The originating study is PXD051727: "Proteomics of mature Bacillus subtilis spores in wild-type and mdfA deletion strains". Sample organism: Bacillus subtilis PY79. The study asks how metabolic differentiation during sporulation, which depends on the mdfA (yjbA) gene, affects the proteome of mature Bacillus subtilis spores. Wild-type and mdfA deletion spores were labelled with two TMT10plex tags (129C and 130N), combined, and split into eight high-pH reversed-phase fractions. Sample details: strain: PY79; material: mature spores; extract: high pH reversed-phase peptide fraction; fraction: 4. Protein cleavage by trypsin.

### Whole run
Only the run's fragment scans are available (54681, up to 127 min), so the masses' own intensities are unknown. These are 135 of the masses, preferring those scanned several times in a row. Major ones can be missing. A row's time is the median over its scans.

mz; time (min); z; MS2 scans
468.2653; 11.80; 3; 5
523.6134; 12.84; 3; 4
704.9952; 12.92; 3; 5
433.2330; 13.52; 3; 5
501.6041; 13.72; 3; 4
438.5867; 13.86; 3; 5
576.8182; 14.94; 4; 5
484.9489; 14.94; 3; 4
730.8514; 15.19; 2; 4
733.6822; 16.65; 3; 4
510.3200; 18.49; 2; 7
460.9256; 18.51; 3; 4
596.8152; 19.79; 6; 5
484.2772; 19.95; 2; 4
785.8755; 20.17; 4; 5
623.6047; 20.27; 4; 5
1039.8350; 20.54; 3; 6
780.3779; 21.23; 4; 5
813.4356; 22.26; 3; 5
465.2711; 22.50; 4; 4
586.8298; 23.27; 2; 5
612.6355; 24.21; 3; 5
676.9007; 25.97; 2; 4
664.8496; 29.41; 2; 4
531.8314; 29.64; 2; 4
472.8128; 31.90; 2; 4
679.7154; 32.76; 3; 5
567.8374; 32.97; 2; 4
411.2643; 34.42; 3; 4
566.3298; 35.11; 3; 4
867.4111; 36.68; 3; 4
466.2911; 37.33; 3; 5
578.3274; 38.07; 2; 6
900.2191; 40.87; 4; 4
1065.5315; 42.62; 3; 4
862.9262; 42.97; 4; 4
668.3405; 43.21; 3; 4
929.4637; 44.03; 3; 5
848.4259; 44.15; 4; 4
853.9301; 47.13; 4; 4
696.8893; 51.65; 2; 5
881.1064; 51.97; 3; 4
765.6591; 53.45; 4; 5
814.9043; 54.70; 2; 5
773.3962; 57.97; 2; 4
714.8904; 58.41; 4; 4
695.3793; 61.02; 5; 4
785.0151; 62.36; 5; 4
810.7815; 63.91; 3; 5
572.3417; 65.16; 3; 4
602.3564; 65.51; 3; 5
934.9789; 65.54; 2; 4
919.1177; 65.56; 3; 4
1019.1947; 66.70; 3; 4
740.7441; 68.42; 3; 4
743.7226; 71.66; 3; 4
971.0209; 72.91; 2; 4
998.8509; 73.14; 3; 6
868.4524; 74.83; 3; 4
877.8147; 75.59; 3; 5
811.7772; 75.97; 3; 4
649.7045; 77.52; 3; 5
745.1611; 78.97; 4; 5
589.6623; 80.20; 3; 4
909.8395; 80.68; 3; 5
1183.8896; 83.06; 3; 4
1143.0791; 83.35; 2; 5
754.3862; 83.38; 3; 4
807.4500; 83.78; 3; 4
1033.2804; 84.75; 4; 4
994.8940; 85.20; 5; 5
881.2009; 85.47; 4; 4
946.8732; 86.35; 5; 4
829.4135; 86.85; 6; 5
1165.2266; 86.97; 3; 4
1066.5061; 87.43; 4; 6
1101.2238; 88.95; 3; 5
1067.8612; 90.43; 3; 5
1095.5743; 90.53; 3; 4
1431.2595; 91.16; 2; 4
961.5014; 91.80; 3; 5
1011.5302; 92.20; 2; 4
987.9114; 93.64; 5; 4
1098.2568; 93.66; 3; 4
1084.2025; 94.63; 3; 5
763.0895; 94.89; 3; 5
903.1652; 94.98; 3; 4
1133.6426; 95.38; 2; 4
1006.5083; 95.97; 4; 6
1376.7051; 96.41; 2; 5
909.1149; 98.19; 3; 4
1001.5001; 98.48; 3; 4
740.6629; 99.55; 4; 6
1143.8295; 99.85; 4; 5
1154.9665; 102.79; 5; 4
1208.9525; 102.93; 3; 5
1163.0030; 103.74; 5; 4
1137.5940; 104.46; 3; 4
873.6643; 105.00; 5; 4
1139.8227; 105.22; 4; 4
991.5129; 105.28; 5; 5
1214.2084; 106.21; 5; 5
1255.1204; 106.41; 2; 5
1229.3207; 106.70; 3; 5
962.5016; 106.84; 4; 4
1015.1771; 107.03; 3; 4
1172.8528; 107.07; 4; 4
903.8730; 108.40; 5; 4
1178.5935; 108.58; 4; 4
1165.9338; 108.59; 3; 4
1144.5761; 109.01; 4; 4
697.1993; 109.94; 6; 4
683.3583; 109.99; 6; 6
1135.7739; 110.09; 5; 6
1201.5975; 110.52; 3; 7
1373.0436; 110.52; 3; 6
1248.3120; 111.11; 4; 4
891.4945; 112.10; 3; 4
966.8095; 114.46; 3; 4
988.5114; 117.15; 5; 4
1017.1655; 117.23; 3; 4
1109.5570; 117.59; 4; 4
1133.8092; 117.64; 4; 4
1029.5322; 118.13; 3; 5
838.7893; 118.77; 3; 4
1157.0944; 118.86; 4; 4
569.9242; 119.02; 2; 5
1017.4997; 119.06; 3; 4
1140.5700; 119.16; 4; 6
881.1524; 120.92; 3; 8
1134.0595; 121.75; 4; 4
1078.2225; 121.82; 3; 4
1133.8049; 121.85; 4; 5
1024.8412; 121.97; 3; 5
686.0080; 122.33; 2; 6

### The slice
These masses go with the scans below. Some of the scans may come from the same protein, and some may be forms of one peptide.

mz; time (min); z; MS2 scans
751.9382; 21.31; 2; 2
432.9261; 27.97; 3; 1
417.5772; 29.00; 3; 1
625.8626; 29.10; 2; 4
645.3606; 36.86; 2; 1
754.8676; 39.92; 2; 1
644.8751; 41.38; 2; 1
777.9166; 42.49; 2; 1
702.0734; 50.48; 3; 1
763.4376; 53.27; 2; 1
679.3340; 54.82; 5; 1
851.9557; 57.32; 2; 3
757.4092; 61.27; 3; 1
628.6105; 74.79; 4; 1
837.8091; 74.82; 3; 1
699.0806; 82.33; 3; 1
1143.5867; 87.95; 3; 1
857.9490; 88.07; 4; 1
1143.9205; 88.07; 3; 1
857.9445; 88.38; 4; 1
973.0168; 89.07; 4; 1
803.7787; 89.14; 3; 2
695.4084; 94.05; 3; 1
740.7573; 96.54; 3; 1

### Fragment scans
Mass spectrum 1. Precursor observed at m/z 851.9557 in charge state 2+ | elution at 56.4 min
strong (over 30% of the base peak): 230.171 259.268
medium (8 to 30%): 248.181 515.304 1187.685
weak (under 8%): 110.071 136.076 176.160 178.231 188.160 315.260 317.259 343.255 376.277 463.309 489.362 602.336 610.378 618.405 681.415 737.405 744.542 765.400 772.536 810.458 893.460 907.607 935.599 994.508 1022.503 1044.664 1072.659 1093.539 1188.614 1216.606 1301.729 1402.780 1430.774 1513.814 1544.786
Sequence: (tmt)-IGDSYQEAFSK(tmt) (prob. 99%)
From: DNA replication and repair protein RecF (recF, P05651)
Identified fragments:
136.076 → imm. Y
230.171 → whole tag
315.260 → a1
343.255 → b1
376.277 → y1
463.309 → y2
515.304 → b3
602.336 → b4
610.378 → y3
681.415 → y4
737.405 → a5
765.400 → b5
810.458 → y5
893.460 → b6
994.508 → a7
1022.503 → b7
1093.539 → b8
1188.614 → y8

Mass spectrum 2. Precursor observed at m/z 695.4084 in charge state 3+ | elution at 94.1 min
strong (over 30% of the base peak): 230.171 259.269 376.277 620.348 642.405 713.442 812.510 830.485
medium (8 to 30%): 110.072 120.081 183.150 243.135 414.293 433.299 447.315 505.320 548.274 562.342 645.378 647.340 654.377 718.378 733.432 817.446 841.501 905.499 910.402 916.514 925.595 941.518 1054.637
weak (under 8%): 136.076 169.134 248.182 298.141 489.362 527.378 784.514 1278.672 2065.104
Sequence: (tmt)-AIIDAVLEAQPIDEK(tmt) via the M+1 peak (prob. 99%)
From: 2,3-diketo-5-methylthiopentyl-1-phosphate enolase (mtnW, O31666)
Identified fragments:
230.171 → whole tag
243.135 → internal LE
376.277 → y1
414.293 → b2
505.320 → y2
527.378 → b3
620.348 → y3
642.405 → b4
713.442 → b5
733.432 → y4
784.514 → a6
812.510 → b6
830.485 → y5
925.595 → b7
941.518 → y6-NH3
1054.637 → b8

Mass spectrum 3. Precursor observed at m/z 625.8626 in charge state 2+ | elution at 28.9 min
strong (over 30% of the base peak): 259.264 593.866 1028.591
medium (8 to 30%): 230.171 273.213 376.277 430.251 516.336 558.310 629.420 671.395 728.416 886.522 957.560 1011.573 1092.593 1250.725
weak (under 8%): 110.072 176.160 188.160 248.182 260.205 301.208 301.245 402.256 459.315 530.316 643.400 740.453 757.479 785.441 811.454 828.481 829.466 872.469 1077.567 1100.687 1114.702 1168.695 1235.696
Sequence: (tmt)-AEQLGM(ox)K(tmt) (prob. 99%)
From: D-alanyl-D-alanine carboxypeptidase DacB (dacB, P35150)
Identified fragments:
230.171 → whole tag
273.213 → a1
301.208 → b1
376.277 → y1
402.256 → a2
430.251 → b2
459.315 → y2-CH4SO
516.336 → y3-CH4SO
530.316 → a3
558.310 → b3
593.866 → parent-CH4SO++
629.420 → y4-CH4SO
643.400 → a4
671.395 → b4
728.416 → b5
757.479 → y5-CH4SO
811.454 → b6-CH4SO
886.522 → y6-CH4SO
1250.725 → parent

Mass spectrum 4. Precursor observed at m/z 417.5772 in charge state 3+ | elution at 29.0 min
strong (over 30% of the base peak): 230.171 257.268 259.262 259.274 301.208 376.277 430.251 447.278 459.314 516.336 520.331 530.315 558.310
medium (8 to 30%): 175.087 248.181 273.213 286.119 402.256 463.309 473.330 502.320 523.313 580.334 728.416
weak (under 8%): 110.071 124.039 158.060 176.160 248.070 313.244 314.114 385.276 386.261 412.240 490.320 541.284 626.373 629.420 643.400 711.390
Same neutral mass as scan 3, at another charge and at about the same time. Recurring here: scan 3's b1, b2, b3, b5 and y1.
Sequence: (tmt)-AEQLGM(ox)K(tmt) (prob. 99%)
From: D-alanyl-D-alanine carboxypeptidase DacB (dacB, P35150)
Identified fragments:
230.171 → whole tag
273.213 → a1
301.208 → b1
376.277 → y1
402.256 → a2
412.240 → b2-H2O
430.251 → b2
459.314 → y2-CH4SO
516.336 → y3-CH4SO
523.313 → y2
530.315 → a3
541.284 → b3-NH3
558.310 → b3
580.334 → y3
629.420 → y4-CH4SO
711.390 → b5-NH3
728.416 → b5

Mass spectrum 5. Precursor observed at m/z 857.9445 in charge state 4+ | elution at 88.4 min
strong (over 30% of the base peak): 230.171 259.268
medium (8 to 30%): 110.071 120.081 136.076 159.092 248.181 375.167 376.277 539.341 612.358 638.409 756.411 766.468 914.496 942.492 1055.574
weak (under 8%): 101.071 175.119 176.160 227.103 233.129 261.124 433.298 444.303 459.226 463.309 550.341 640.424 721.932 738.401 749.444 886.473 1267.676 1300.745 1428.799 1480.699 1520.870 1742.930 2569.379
Sequence: (tmt)-GPIDGSWIYTQPEPYNIN(deam)GETVQVYK(tmt) via the M+1 peak (prob. 85%)
From: Uncharacterized protein YtzB (ytzB, O32065)
Identified fragments:
101.071 → imm. Q
136.076 → imm. Y
159.092 → imm. W
230.171 → whole tag
375.167 → internal PYN
376.277 → y1
539.341 → y2
612.358 → b4
638.409 → y3
738.401 → b6-H2O
749.444 → y4-NH3
756.411 → b6
766.468 → y4
914.496 → a7
942.492 → b7
1055.574 → b8
1267.676 → y9

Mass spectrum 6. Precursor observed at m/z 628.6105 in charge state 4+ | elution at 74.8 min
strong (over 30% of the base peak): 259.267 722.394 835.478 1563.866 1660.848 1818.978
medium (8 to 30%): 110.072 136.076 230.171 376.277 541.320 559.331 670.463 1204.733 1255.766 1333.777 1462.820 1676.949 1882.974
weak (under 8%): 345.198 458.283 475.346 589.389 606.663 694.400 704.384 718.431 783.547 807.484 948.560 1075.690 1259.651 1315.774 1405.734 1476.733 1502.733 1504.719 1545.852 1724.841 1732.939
Sequence: (tmt)-DITYLLTEEEK(tmt)ENVK(tmt) (prob. 99%)
From: D-alanyl-D-alanine carboxypeptidase DacB (dacB, P35150)
Identified fragments:
136.076 → imm. Y
230.171 → whole tag
345.198 → b1
376.277 → y1
458.283 → b2
475.346 → y2
541.320 → b3-H2O
559.331 → b3
589.389 → y3
694.400 → a4
704.384 → b4-H2O
718.431 → y4
722.394 → b4
807.484 → a5
835.478 → b5
948.560 → b6
1075.690 → y5
1204.733 → y6
1315.774 → y7-H2O
1333.777 → y7
1462.820 → y8
1545.852 → y9-H2O
1563.866 → y9
1676.949 → y10

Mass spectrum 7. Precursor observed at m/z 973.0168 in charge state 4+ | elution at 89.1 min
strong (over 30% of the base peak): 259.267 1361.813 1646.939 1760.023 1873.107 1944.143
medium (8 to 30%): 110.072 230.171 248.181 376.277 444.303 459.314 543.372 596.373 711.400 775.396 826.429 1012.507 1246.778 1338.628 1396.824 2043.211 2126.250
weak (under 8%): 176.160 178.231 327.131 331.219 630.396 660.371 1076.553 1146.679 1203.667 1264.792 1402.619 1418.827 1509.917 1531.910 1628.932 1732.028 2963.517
Sequence: (tmt)-TLVSTASK(tmt)DGIDLIAVTINDPNDWDDHM(ox)K(tmt) via the M+1 peak (prob. 95%)
From: D-alanyl-D-alanine carboxypeptidase DacB (dacB, P35150)
Identified fragments:
110.072 → imm. H
230.171 → whole tag
327.131 → internal NDP
331.219 → b1
376.277 → y1
444.303 → b2
459.314 → y2-CH4SO
543.372 → b3
596.373 → y3-CH4SO
660.371 → y3
711.400 → y4-CH4SO
775.396 → y4
826.429 → y5-CH4SO
1012.507 → y6-CH4SO
1246.778 → b8
1338.628 → y9-CH4SO
1361.813 → b9
1402.619 → y9
1418.827 → b10
1531.910 → b11
1628.932 → b12-H2O
1646.939 → b12
1732.028 → a13
1760.023 → b13
1873.107 → b14
1944.143 → b15
2043.211 → b16
2126.250 → b17-H2O

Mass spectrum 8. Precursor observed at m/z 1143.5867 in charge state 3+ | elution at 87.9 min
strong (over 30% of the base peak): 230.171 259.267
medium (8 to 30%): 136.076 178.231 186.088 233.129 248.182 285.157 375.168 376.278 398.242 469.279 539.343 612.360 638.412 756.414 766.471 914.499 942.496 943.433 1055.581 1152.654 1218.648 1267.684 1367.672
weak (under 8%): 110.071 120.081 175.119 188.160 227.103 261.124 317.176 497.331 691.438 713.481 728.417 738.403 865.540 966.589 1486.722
Sequence: (tmt)-GPIDGSWIYTQPEPYNIN(deam)GETVQVYK(tmt) via the M+1 peak (prob. 80%); or (tmt)-GPIDGSWIYTQPEPYN(deam)IN(deam)GETVQVYK(tmt) (prob. 5%)
From: Uncharacterized protein YtzB (ytzB, O32065)
Identified fragments under the best match:
136.076 → imm. Y
230.171 → whole tag
375.168 → internal PYN
376.278 → y1
497.331 → b3
539.343 → y2
612.360 → b4
638.412 → y3
728.417 → a6
738.403 → b6-H2O
756.414 → b6
766.471 → y4
865.540 → y5
914.499 → a7
942.496 → b7
966.589 → y6
1055.581 → b8
1152.654 → y8
1218.648 → b9
1267.684 → y9

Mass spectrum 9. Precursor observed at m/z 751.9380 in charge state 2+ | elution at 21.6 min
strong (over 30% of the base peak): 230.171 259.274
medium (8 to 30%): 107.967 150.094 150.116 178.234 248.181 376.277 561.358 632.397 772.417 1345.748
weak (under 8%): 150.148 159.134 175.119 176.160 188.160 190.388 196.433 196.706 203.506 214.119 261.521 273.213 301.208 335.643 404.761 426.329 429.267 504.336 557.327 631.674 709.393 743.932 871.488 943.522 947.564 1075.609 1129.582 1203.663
Sequence: (tmt)-AQQTNVAGQK(tmt) (prob. 99%)
From: Uncharacterized protein YxjH (yxjH, P42319)
Identified fragments:
230.171 → whole tag
273.213 → a1
301.208 → b1
376.277 → y1
429.267 → b2
504.336 → y2
557.327 → b3
561.358 → y3
632.397 → y4
772.417 → b5
871.488 → b6

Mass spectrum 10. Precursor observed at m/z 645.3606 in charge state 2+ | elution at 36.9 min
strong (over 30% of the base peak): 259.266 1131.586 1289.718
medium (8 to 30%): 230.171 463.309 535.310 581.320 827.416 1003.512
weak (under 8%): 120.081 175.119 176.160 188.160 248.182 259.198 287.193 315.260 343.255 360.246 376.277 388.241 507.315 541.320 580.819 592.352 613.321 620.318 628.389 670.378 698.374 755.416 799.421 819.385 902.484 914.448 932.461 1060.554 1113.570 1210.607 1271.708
Sequence: (tmt)-GTFYESK(tmt) (prob. 99%)
From: D-alanyl-D-alanine carboxypeptidase DacB (dacB, P35150)
Identified fragments:
120.081 → imm. F
230.171 → whole tag
259.198 → a1
287.193 → b1
360.246 → a2
376.277 → y1
388.241 → b2
463.309 → y2
507.315 → a3
535.310 → b3
592.352 → y3
670.378 → a4
698.374 → b4
755.416 → y4
799.421 → a5
827.416 → b5
902.484 → y5
914.448 → b6
1289.718 → parent

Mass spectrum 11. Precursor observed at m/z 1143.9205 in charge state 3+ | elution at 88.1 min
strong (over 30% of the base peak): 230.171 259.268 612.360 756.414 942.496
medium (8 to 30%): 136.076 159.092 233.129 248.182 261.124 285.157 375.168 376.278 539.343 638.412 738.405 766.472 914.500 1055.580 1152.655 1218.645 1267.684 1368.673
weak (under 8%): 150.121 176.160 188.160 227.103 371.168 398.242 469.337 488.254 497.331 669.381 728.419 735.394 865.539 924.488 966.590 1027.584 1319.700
Sequence: (tmt)-GPIDGSWIYTQPEPYNIN(deam)GETVQVYK(tmt) via the M+2 peak (prob. 90%)
From: Uncharacterized protein YtzB (ytzB, O32065)
Identified fragments:
136.076 → imm. Y
159.092 → imm. W
227.103 → internal PE
230.171 → whole tag
233.129 → internal PY-CO
261.124 → internal PY
375.168 → internal PYN
376.278 → y1
469.337 → a3
488.254 → internal PYNI
497.331 → b3
539.343 → y2
612.360 → b4
638.412 → y3
669.381 → b5
728.419 → a6
738.405 → b6-H2O
756.414 → b6
766.472 → y4
865.539 → y5
914.500 → a7
924.488 → b7-H2O
942.496 → b7
966.590 → y6
1027.584 → a8
1055.580 → b8
1152.655 → y8
1218.645 → b9
1267.684 → y9
1319.700 → b10

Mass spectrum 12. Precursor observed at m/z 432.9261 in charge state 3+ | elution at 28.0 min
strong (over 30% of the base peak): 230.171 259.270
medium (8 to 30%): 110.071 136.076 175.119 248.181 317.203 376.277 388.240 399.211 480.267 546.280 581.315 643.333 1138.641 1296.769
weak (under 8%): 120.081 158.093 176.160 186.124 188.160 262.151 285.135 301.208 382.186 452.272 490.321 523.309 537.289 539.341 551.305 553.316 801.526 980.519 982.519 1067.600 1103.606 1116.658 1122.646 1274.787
Sequence: not identified

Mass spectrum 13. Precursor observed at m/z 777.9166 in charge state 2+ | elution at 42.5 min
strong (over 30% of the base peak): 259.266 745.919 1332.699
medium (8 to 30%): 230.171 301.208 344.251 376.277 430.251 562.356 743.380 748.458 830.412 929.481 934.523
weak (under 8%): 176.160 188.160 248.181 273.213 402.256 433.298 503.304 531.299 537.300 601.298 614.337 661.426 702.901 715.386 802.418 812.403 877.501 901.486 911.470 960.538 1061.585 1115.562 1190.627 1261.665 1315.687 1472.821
Sequence: (tmt)-AETM(ox)ESVWK(tmt) (prob. 99%)
From: D-alanyl-D-alanine carboxypeptidase DacB (dacB, P35150)
Identified fragments:
230.171 → whole tag
273.213 → a1
301.208 → b1
376.277 → y1
402.256 → a2
430.251 → b2
503.304 → a3
531.299 → b3
562.356 → y2
614.337 → b4-CH4SO
661.426 → y3
743.380 → b5-CH4SO
745.919 → parent-CH4SO++
748.458 → y4
830.412 → b6-CH4SO
877.501 → y5
929.481 → b7-CH4SO
960.538 → y6-CH4SO
1061.585 → y7-CH4SO
1115.562 → b8-CH4SO
1190.627 → y8-CH4SO

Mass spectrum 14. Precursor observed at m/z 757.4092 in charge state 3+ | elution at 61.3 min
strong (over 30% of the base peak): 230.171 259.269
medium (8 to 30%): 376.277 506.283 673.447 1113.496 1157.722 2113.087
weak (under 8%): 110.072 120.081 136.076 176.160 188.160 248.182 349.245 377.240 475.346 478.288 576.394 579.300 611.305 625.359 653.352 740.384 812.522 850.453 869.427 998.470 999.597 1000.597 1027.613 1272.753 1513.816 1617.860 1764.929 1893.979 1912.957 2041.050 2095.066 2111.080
Sequence: (tmt)-FEFSEEDINTRPTVK(tmt) (prob. 99%)
From: Uncharacterized membrane protein YlbC (ylbC, O34586)
Identified fragments:
120.081 → imm. F
230.171 → whole tag
349.245 → a1
376.277 → y1
377.240 → b1
475.346 → y2
478.288 → a2
506.283 → b2
576.394 → y3
625.359 → a3
653.352 → b3
673.447 → y4
740.384 → b4
812.522 → y5-NH3
869.427 → b5
998.470 → b6
1027.613 → y7-NH3
1113.496 → b7
1157.722 → y8
1272.753 → y9
1513.816 → y11-NH3
1617.860 → y12
1764.929 → y13
1893.979 → y14

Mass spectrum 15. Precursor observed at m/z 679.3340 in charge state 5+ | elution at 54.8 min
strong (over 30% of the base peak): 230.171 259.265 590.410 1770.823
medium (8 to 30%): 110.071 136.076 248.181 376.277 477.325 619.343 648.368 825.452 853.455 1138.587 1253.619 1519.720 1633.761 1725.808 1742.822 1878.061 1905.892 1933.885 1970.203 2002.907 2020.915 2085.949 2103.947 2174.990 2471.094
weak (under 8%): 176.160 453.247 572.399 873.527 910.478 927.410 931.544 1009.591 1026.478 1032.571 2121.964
Sequence: (tmt)-FQNPHGLDDHENHYSTAYDM(ox)AILTK(tmt) via the M+1 peak (prob. 99%)
From: D-alanyl-D-alanine carboxypeptidase DacB (dacB, P35150)
Identified fragments:
110.071 → imm. H
136.076 → imm. Y
230.171 → whole tag
376.277 → y1
477.325 → y2
572.399 → y3-H2O
590.410 → y3
619.343 → b3
853.455 → b5
910.478 → b6
1138.587 → b8
1253.619 → b9
1519.720 → b11
1633.761 → b12
1742.822 → a13
1770.823 → b13
1905.892 → a14
1933.885 → b14
2002.907 → b15-H2O
2020.915 → b15
2103.947 → b16-H2O
2121.964 → b16
2174.990 → b17-H2O
2471.094 → b19

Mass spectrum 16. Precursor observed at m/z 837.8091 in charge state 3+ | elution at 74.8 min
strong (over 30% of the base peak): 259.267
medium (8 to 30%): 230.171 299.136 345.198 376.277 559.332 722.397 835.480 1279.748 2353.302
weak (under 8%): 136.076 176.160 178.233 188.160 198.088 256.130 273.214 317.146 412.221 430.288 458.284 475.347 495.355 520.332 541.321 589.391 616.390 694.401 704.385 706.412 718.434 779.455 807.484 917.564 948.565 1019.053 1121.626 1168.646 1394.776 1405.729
Same neutral mass as scan 6, in a different charge state and at about the same time. Shared peaks include scan 6's b3, b4, b5, b6, y1, y2, y3 and y4.
Sequence: (tmt)-DITYLLTEEEK(tmt)ENVK(tmt) (prob. 99%)
From: D-alanyl-D-alanine carboxypeptidase DacB (dacB, P35150)
Identified fragments:
136.076 → imm. Y
230.171 → whole tag
345.198 → b1
376.277 → y1
430.288 → a2
458.284 → b2
475.347 → y2
541.321 → b3-H2O
559.332 → b3
589.391 → y3
694.401 → a4
704.385 → b4-H2O
718.434 → y4
722.397 → b4
807.484 → a5
835.480 → b5
948.565 → b6
1019.053 → b13++

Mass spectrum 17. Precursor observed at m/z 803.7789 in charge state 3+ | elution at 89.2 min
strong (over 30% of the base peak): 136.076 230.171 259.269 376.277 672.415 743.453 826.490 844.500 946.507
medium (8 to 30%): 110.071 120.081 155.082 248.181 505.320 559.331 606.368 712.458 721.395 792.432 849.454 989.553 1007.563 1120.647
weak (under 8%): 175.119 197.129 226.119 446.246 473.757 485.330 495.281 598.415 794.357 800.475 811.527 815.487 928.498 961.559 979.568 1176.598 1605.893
Sequence: (tmt)-SELLATYLLTEPGADTEK(tmt) (prob. 99%)
From: 2,3-diketo-5-methylthiopentyl-1-phosphate enolase (mtnW, O31666)
Identified fragments:
136.076 → imm. Y
155.082 → internal PG
226.119 → internal PGA
230.171 → whole tag
376.277 → y1
446.246 → b2
473.757 → y7++
505.320 → y2
559.331 → b3
606.368 → y3
672.415 → b4
721.395 → y4
743.453 → b5
792.432 → y5
826.490 → b6-H2O
844.500 → b6
849.454 → y6
928.498 → y7-H2O
946.507 → y7
979.568 → a7
989.553 → b7-H2O
1007.563 → b7
1120.647 → b8
1176.598 → y9

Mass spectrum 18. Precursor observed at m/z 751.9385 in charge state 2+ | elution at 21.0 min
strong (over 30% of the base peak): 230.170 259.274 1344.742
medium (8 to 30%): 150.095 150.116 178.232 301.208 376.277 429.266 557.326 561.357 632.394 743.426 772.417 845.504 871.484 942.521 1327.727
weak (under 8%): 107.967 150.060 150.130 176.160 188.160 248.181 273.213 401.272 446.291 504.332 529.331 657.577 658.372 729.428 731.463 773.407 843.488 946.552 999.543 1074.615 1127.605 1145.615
Same precursor as scan 9. Shared peaks include scan 9's b2, b3, b5, b6, y1, y2, y3 and y4.
Sequence: (tmt)-AQQTNVAGQK(tmt) (prob. 99%)
From: Uncharacterized protein YxjH (yxjH, P42319)
Identified fragments:
230.170 → whole tag
273.213 → a1
301.208 → b1
376.277 → y1
401.272 → a2
429.266 → b2
504.332 → y2
529.331 → a3
557.326 → b3
561.357 → y3
632.394 → y4
658.372 → b4
731.463 → y5
743.426 → parent-NH3++
772.417 → b5
843.488 → a6
845.504 → y6
871.484 → b6
942.521 → b7
946.552 → y7
999.543 → b8
1074.615 → y8
1127.605 → b9

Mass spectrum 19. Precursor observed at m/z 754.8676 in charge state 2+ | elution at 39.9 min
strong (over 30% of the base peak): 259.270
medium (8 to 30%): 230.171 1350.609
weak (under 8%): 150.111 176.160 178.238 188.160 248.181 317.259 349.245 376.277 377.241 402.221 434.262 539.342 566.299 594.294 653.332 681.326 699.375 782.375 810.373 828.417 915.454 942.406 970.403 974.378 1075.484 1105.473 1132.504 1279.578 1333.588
Sequence: (tmt)-FGC(cam)SEC(cam)YK(tmt) (prob. 99%)
From: Protein-arginine kinase activator protein (mcsA, P37569)
Identified fragments:
230.171 → whole tag
349.245 → a1
376.277 → y1
377.241 → b1
434.262 → b2
539.342 → y2
566.299 → a3
594.294 → b3
653.332 → a4
681.326 → b4
699.375 → y3
782.375 → a5
810.373 → b5
828.417 → y4
915.454 → y5
942.406 → a6
970.403 → b6
1075.484 → y6
1132.504 → y7

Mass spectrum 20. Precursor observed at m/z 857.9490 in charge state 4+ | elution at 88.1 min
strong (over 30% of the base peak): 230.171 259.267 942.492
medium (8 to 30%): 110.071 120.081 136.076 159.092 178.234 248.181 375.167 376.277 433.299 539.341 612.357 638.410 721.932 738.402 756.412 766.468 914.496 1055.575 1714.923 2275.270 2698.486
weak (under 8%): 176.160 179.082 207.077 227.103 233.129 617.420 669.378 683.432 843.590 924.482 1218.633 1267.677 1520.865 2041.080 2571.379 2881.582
Sequence: (tmt)-GPIDGSWIYTQPEPYNIN(deam)GETVQVYK(tmt) via the M+1 peak (prob. 70%); or (tmt)-GPIDGSWIYTQPEPYNINGETVQVYK(tmt) via the M+2 peak (prob. 20%)
Either deamidation, or the instrument picked a heavier isotope.
From: Uncharacterized protein YtzB (ytzB, O32065)
Identified fragments under the best match:
136.076 → imm. Y
159.092 → imm. W
227.103 → internal PE
230.171 → whole tag
375.167 → internal PYN
376.277 → y1
539.341 → y2
612.357 → b4
638.410 → y3
669.378 → b5
738.402 → b6-H2O
756.412 → b6
766.468 → y4
914.496 → a7
924.482 → b7-H2O
942.492 → b7
1055.575 → b8
1218.633 → b9
1267.677 → y9

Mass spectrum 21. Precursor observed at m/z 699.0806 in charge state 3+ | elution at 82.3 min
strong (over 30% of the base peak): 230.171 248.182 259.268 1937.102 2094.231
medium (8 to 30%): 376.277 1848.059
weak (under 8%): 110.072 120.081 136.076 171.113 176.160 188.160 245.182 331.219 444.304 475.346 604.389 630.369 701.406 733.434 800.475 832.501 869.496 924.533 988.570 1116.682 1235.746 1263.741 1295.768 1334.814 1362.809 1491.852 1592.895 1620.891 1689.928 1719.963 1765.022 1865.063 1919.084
Sequence: (tmt)-TLYAVNLTGRTADLK(tmt) via the M+1 peak (prob. 15%); or (tmt)-TLYAVN(deam)LTGRTADLK(tmt) (prob. 10%)
Either deamidation, or the instrument picked a heavier isotope.
From: 2,3-diketo-5-methylthiopentyl-1-phosphate enolase (mtnW, O31666), if the peptide is right
Identified fragments under the best match:
136.076 → imm. Y
230.171 → whole tag
245.182 → y2++
331.219 → b1
376.277 → y1
444.304 → b2
604.389 → y3
701.406 → b11-H2O++
2094.231 → parent

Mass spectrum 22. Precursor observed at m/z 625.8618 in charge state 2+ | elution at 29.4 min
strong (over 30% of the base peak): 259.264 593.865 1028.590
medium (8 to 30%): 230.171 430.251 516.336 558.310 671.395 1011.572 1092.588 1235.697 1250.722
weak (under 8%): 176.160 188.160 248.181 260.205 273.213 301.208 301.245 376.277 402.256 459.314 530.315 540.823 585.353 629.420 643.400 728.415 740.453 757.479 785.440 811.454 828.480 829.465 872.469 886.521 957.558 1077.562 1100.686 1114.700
The same neutral mass as scan 4, at another charge and at about the same time. Recurring here: scan 4's b1, b2, b3, b5 and y1.
Sequence: (tmt)-AEQLGM(ox)K(tmt) (prob. 99%)
From: D-alanyl-D-alanine carboxypeptidase DacB (dacB, P35150)
Identified fragments:
230.171 → whole tag
273.213 → a1
301.208 → b1
376.277 → y1
402.256 → a2
430.251 → b2
459.314 → y2-CH4SO
516.336 → y3-CH4SO
530.315 → a3
558.310 → b3
593.865 → parent-CH4SO++
629.420 → y4-CH4SO
643.400 → a4
671.395 → b4
728.415 → b5
757.479 → y5-CH4SO
811.454 → b6-CH4SO
886.521 → y6-CH4SO
1250.722 → parent

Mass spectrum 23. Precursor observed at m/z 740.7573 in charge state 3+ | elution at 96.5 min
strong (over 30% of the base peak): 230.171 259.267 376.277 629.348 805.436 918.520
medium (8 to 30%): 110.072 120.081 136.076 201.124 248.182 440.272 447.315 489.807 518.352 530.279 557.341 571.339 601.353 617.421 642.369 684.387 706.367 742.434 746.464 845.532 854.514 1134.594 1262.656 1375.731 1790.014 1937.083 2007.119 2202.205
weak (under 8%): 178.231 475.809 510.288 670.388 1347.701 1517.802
Sequence: (tmt)-TM(ox)LDVLTDQLVEVAAK(tmt) (prob. 99%)
From: DNA replication and repair protein RecF (recF, P05651)
Identified fragments:
230.171 → whole tag
376.277 → y1
447.315 → y2
518.352 → y3
601.353 → y9++
617.421 → y4
642.369 → b4-CH4SO
706.367 → b4
746.464 → y5
805.436 → b5
845.532 → y6
918.520 → b6
1134.594 → b8
1262.656 → b9
1375.731 → b10

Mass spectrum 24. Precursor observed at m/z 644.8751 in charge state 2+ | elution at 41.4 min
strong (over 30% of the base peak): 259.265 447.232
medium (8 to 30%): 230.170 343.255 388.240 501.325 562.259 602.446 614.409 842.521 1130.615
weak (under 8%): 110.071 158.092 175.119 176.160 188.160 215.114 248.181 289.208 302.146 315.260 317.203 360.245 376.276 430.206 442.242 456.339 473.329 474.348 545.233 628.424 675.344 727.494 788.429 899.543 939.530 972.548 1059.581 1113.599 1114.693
Sequence: (tmt)-SAIIIDGASGR (prob. 99%)
From: D-alanyl-D-alanine carboxypeptidase DacB (dacB, P35150)
Identified fragments:
158.092 → y1-NH3
175.119 → y1
215.114 → y2-NH3
230.170 → whole tag
289.208 → a1
302.146 → y3-NH3
317.203 → b1
360.245 → a2
388.240 → b2
430.206 → y5-NH3
447.232 → y5
473.329 → a3
501.325 → b3
545.233 → y6-NH3
562.259 → y6
614.409 → b4
675.344 → y7
727.494 → b5
788.429 → y8
842.521 → b6
899.543 → b7
972.548 → y10

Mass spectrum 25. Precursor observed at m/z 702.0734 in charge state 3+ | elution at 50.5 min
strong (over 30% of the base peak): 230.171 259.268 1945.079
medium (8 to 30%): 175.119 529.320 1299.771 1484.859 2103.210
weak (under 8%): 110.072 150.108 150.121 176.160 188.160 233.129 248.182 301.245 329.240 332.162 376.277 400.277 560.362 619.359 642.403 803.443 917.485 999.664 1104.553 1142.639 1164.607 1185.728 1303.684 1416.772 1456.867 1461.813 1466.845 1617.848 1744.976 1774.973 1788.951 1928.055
Sequence: not identified
Some peaks fit a peptide that may have been co-isolated: (tmt)-VAEIK(tmt)GENPSPYAIR, charge 3, m/z 701.40; its peaks: y1 175.119, b2 400.277, b3 529.320, y5 619.359, b4 642.403, y7 803.443, y8 917.485, b5 999.664, b7 1185.728, b8 1299.771

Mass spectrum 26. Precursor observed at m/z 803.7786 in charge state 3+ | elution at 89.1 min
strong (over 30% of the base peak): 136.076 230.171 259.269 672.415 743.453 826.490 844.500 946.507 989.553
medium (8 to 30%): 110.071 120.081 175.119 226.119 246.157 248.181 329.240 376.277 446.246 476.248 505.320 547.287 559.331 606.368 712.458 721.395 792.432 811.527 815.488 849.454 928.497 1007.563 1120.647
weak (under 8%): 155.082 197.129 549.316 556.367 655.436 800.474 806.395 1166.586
The same precursor as scan 17 and at about the same time. Shared peaks include scan 17's b8, y1, y2, y3, y4, y5, y6 and y7.
Sequence: (tmt)-SELLATYLLTEPGADTEK(tmt) (prob. 99%)
From: 2,3-diketo-5-methylthiopentyl-1-phosphate enolase (mtnW, O31666)
Identified fragments:
136.076 → imm. Y
155.082 → internal PG
226.119 → internal PGA
230.171 → whole tag
376.277 → y1
446.246 → b2
505.320 → y2
559.331 → b3
606.368 → y3
672.415 → b4
721.395 → y4
743.453 → b5
792.432 → y5
826.490 → b6-H2O
844.500 → b6
849.454 → y6
928.497 → y7-H2O
946.507 → y7
989.553 → b7-H2O
1007.563 → b7
1120.647 → b8

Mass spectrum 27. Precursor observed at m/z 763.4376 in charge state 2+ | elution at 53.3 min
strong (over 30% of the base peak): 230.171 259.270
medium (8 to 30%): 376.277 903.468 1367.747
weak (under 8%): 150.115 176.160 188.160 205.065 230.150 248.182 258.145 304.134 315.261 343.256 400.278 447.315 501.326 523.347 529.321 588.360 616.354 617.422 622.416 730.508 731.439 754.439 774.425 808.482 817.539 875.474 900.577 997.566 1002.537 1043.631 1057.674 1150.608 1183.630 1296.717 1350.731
Sequence: (tmt)-IGESTGEVFK(tmt) via the M+1 peak (prob. 99%)
From: Uncharacterized membrane protein YlbC (ylbC, O34586)
Identified fragments:
230.171 → whole tag
315.261 → a1
343.256 → b1
376.277 → y1
400.278 → b2
501.326 → a3
523.347 → y2
529.321 → b3
588.360 → a4
616.354 → b4
622.416 → y3
774.425 → b6
808.482 → y5
875.474 → a7
903.468 → b7
1002.537 → b8

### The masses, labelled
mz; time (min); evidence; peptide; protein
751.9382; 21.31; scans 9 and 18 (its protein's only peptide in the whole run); (tmt)-AQQTNVAGQK(tmt); yxjH (rests on one peptide)
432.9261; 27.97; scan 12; unassigned; -
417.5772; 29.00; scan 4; (tmt)-AEQLGM(ox)K(tmt); dacB
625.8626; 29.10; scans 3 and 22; (tmt)-AEQLGM(ox)K(tmt); dacB
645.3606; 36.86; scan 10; (tmt)-GTFYESK(tmt); dacB
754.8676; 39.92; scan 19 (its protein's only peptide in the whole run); (tmt)-FGC(cam)SEC(cam)YK(tmt); mcsA (rests on one peptide)
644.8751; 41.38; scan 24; (tmt)-SAIIIDGASGR; dacB
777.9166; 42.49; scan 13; (tmt)-AETM(ox)ESVWK(tmt); dacB
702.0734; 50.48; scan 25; unassigned; -
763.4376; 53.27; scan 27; (tmt)-IGESTGEVFK(tmt) via the M+1 peak; ylbC
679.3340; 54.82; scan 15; (tmt)-FQNPHGLDDHENHYSTAYDM(ox)AILTK(tmt) via the M+1 peak; dacB
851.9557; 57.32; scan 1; (tmt)-IGDSYQEAFSK(tmt); recF
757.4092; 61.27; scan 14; (tmt)-FEFSEEDINTRPTVK(tmt); ylbC
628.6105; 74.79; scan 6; (tmt)-DITYLLTEEEK(tmt)ENVK(tmt); dacB
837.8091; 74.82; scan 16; (tmt)-DITYLLTEEEK(tmt)ENVK(tmt); dacB
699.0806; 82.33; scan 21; (tmt)-TLYAVNLTGRTADLK(tmt) via the M+1 peak (only a guess); mtnW, if the peptide is right
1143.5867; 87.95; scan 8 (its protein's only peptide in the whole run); (tmt)-GPIDGSWIYTQPEPYNIN(deam)GETVQVYK(tmt) via the M+1 peak (modification uncertain); ytzB (rests on one peptide)
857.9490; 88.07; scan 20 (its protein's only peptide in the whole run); (tmt)-GPIDGSWIYTQPEPYNIN(deam)GETVQVYK(tmt) via the M+1 peak (uncertain); ytzB (rests on one peptide)
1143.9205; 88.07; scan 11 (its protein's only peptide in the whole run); (tmt)-GPIDGSWIYTQPEPYNIN(deam)GETVQVYK(tmt) via the M+2 peak; ytzB (rests on one peptide)
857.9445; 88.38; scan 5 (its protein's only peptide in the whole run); (tmt)-GPIDGSWIYTQPEPYNIN(deam)GETVQVYK(tmt) via the M+1 peak; ytzB (rests on one peptide)
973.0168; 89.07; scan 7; (tmt)-TLVSTASK(tmt)DGIDLIAVTINDPNDWDDHM(ox)K(tmt) via the M+1 peak; dacB
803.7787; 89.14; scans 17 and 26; (tmt)-SELLATYLLTEPGADTEK(tmt); mtnW
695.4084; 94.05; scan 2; (tmt)-AIIDAVLEAQPIDEK(tmt) via the M+1 peak; mtnW
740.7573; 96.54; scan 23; (tmt)-TM(ox)LDVLTDQLVEVAAK(tmt); recF

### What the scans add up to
- Scans 1 and 23: 2 peptides of DNA replication and repair protein RecF (recF, P05651). These scans cover residues 176-191 and 240-250 of its 370 residues.
- Scans 2, 17 and 26: 2 peptides of 2,3-diketo-5-methylthiopentyl-1-phosphate enolase (mtnW, O31666). These scans cover residues 2-19 and 371-385 of its 405 residues. Scan 21 may belong here too.
- Scans 3, 4, 6, 7, 10, 13, 15, 16, 22 and 24: 7 peptides of D-alanyl-D-alanine carboxypeptidase DacB (dacB, P35150). These scans cover residues 35-45, 142-148, 152-176, 195-203, 230-258, 283-289 and 295-309 of its 382 residues.
- Scans 14 and 27: 2 peptides of Uncharacterized membrane protein YlbC (ylbC, O34586). These scans cover residues 124-133 and 152-166 of its 346 residues.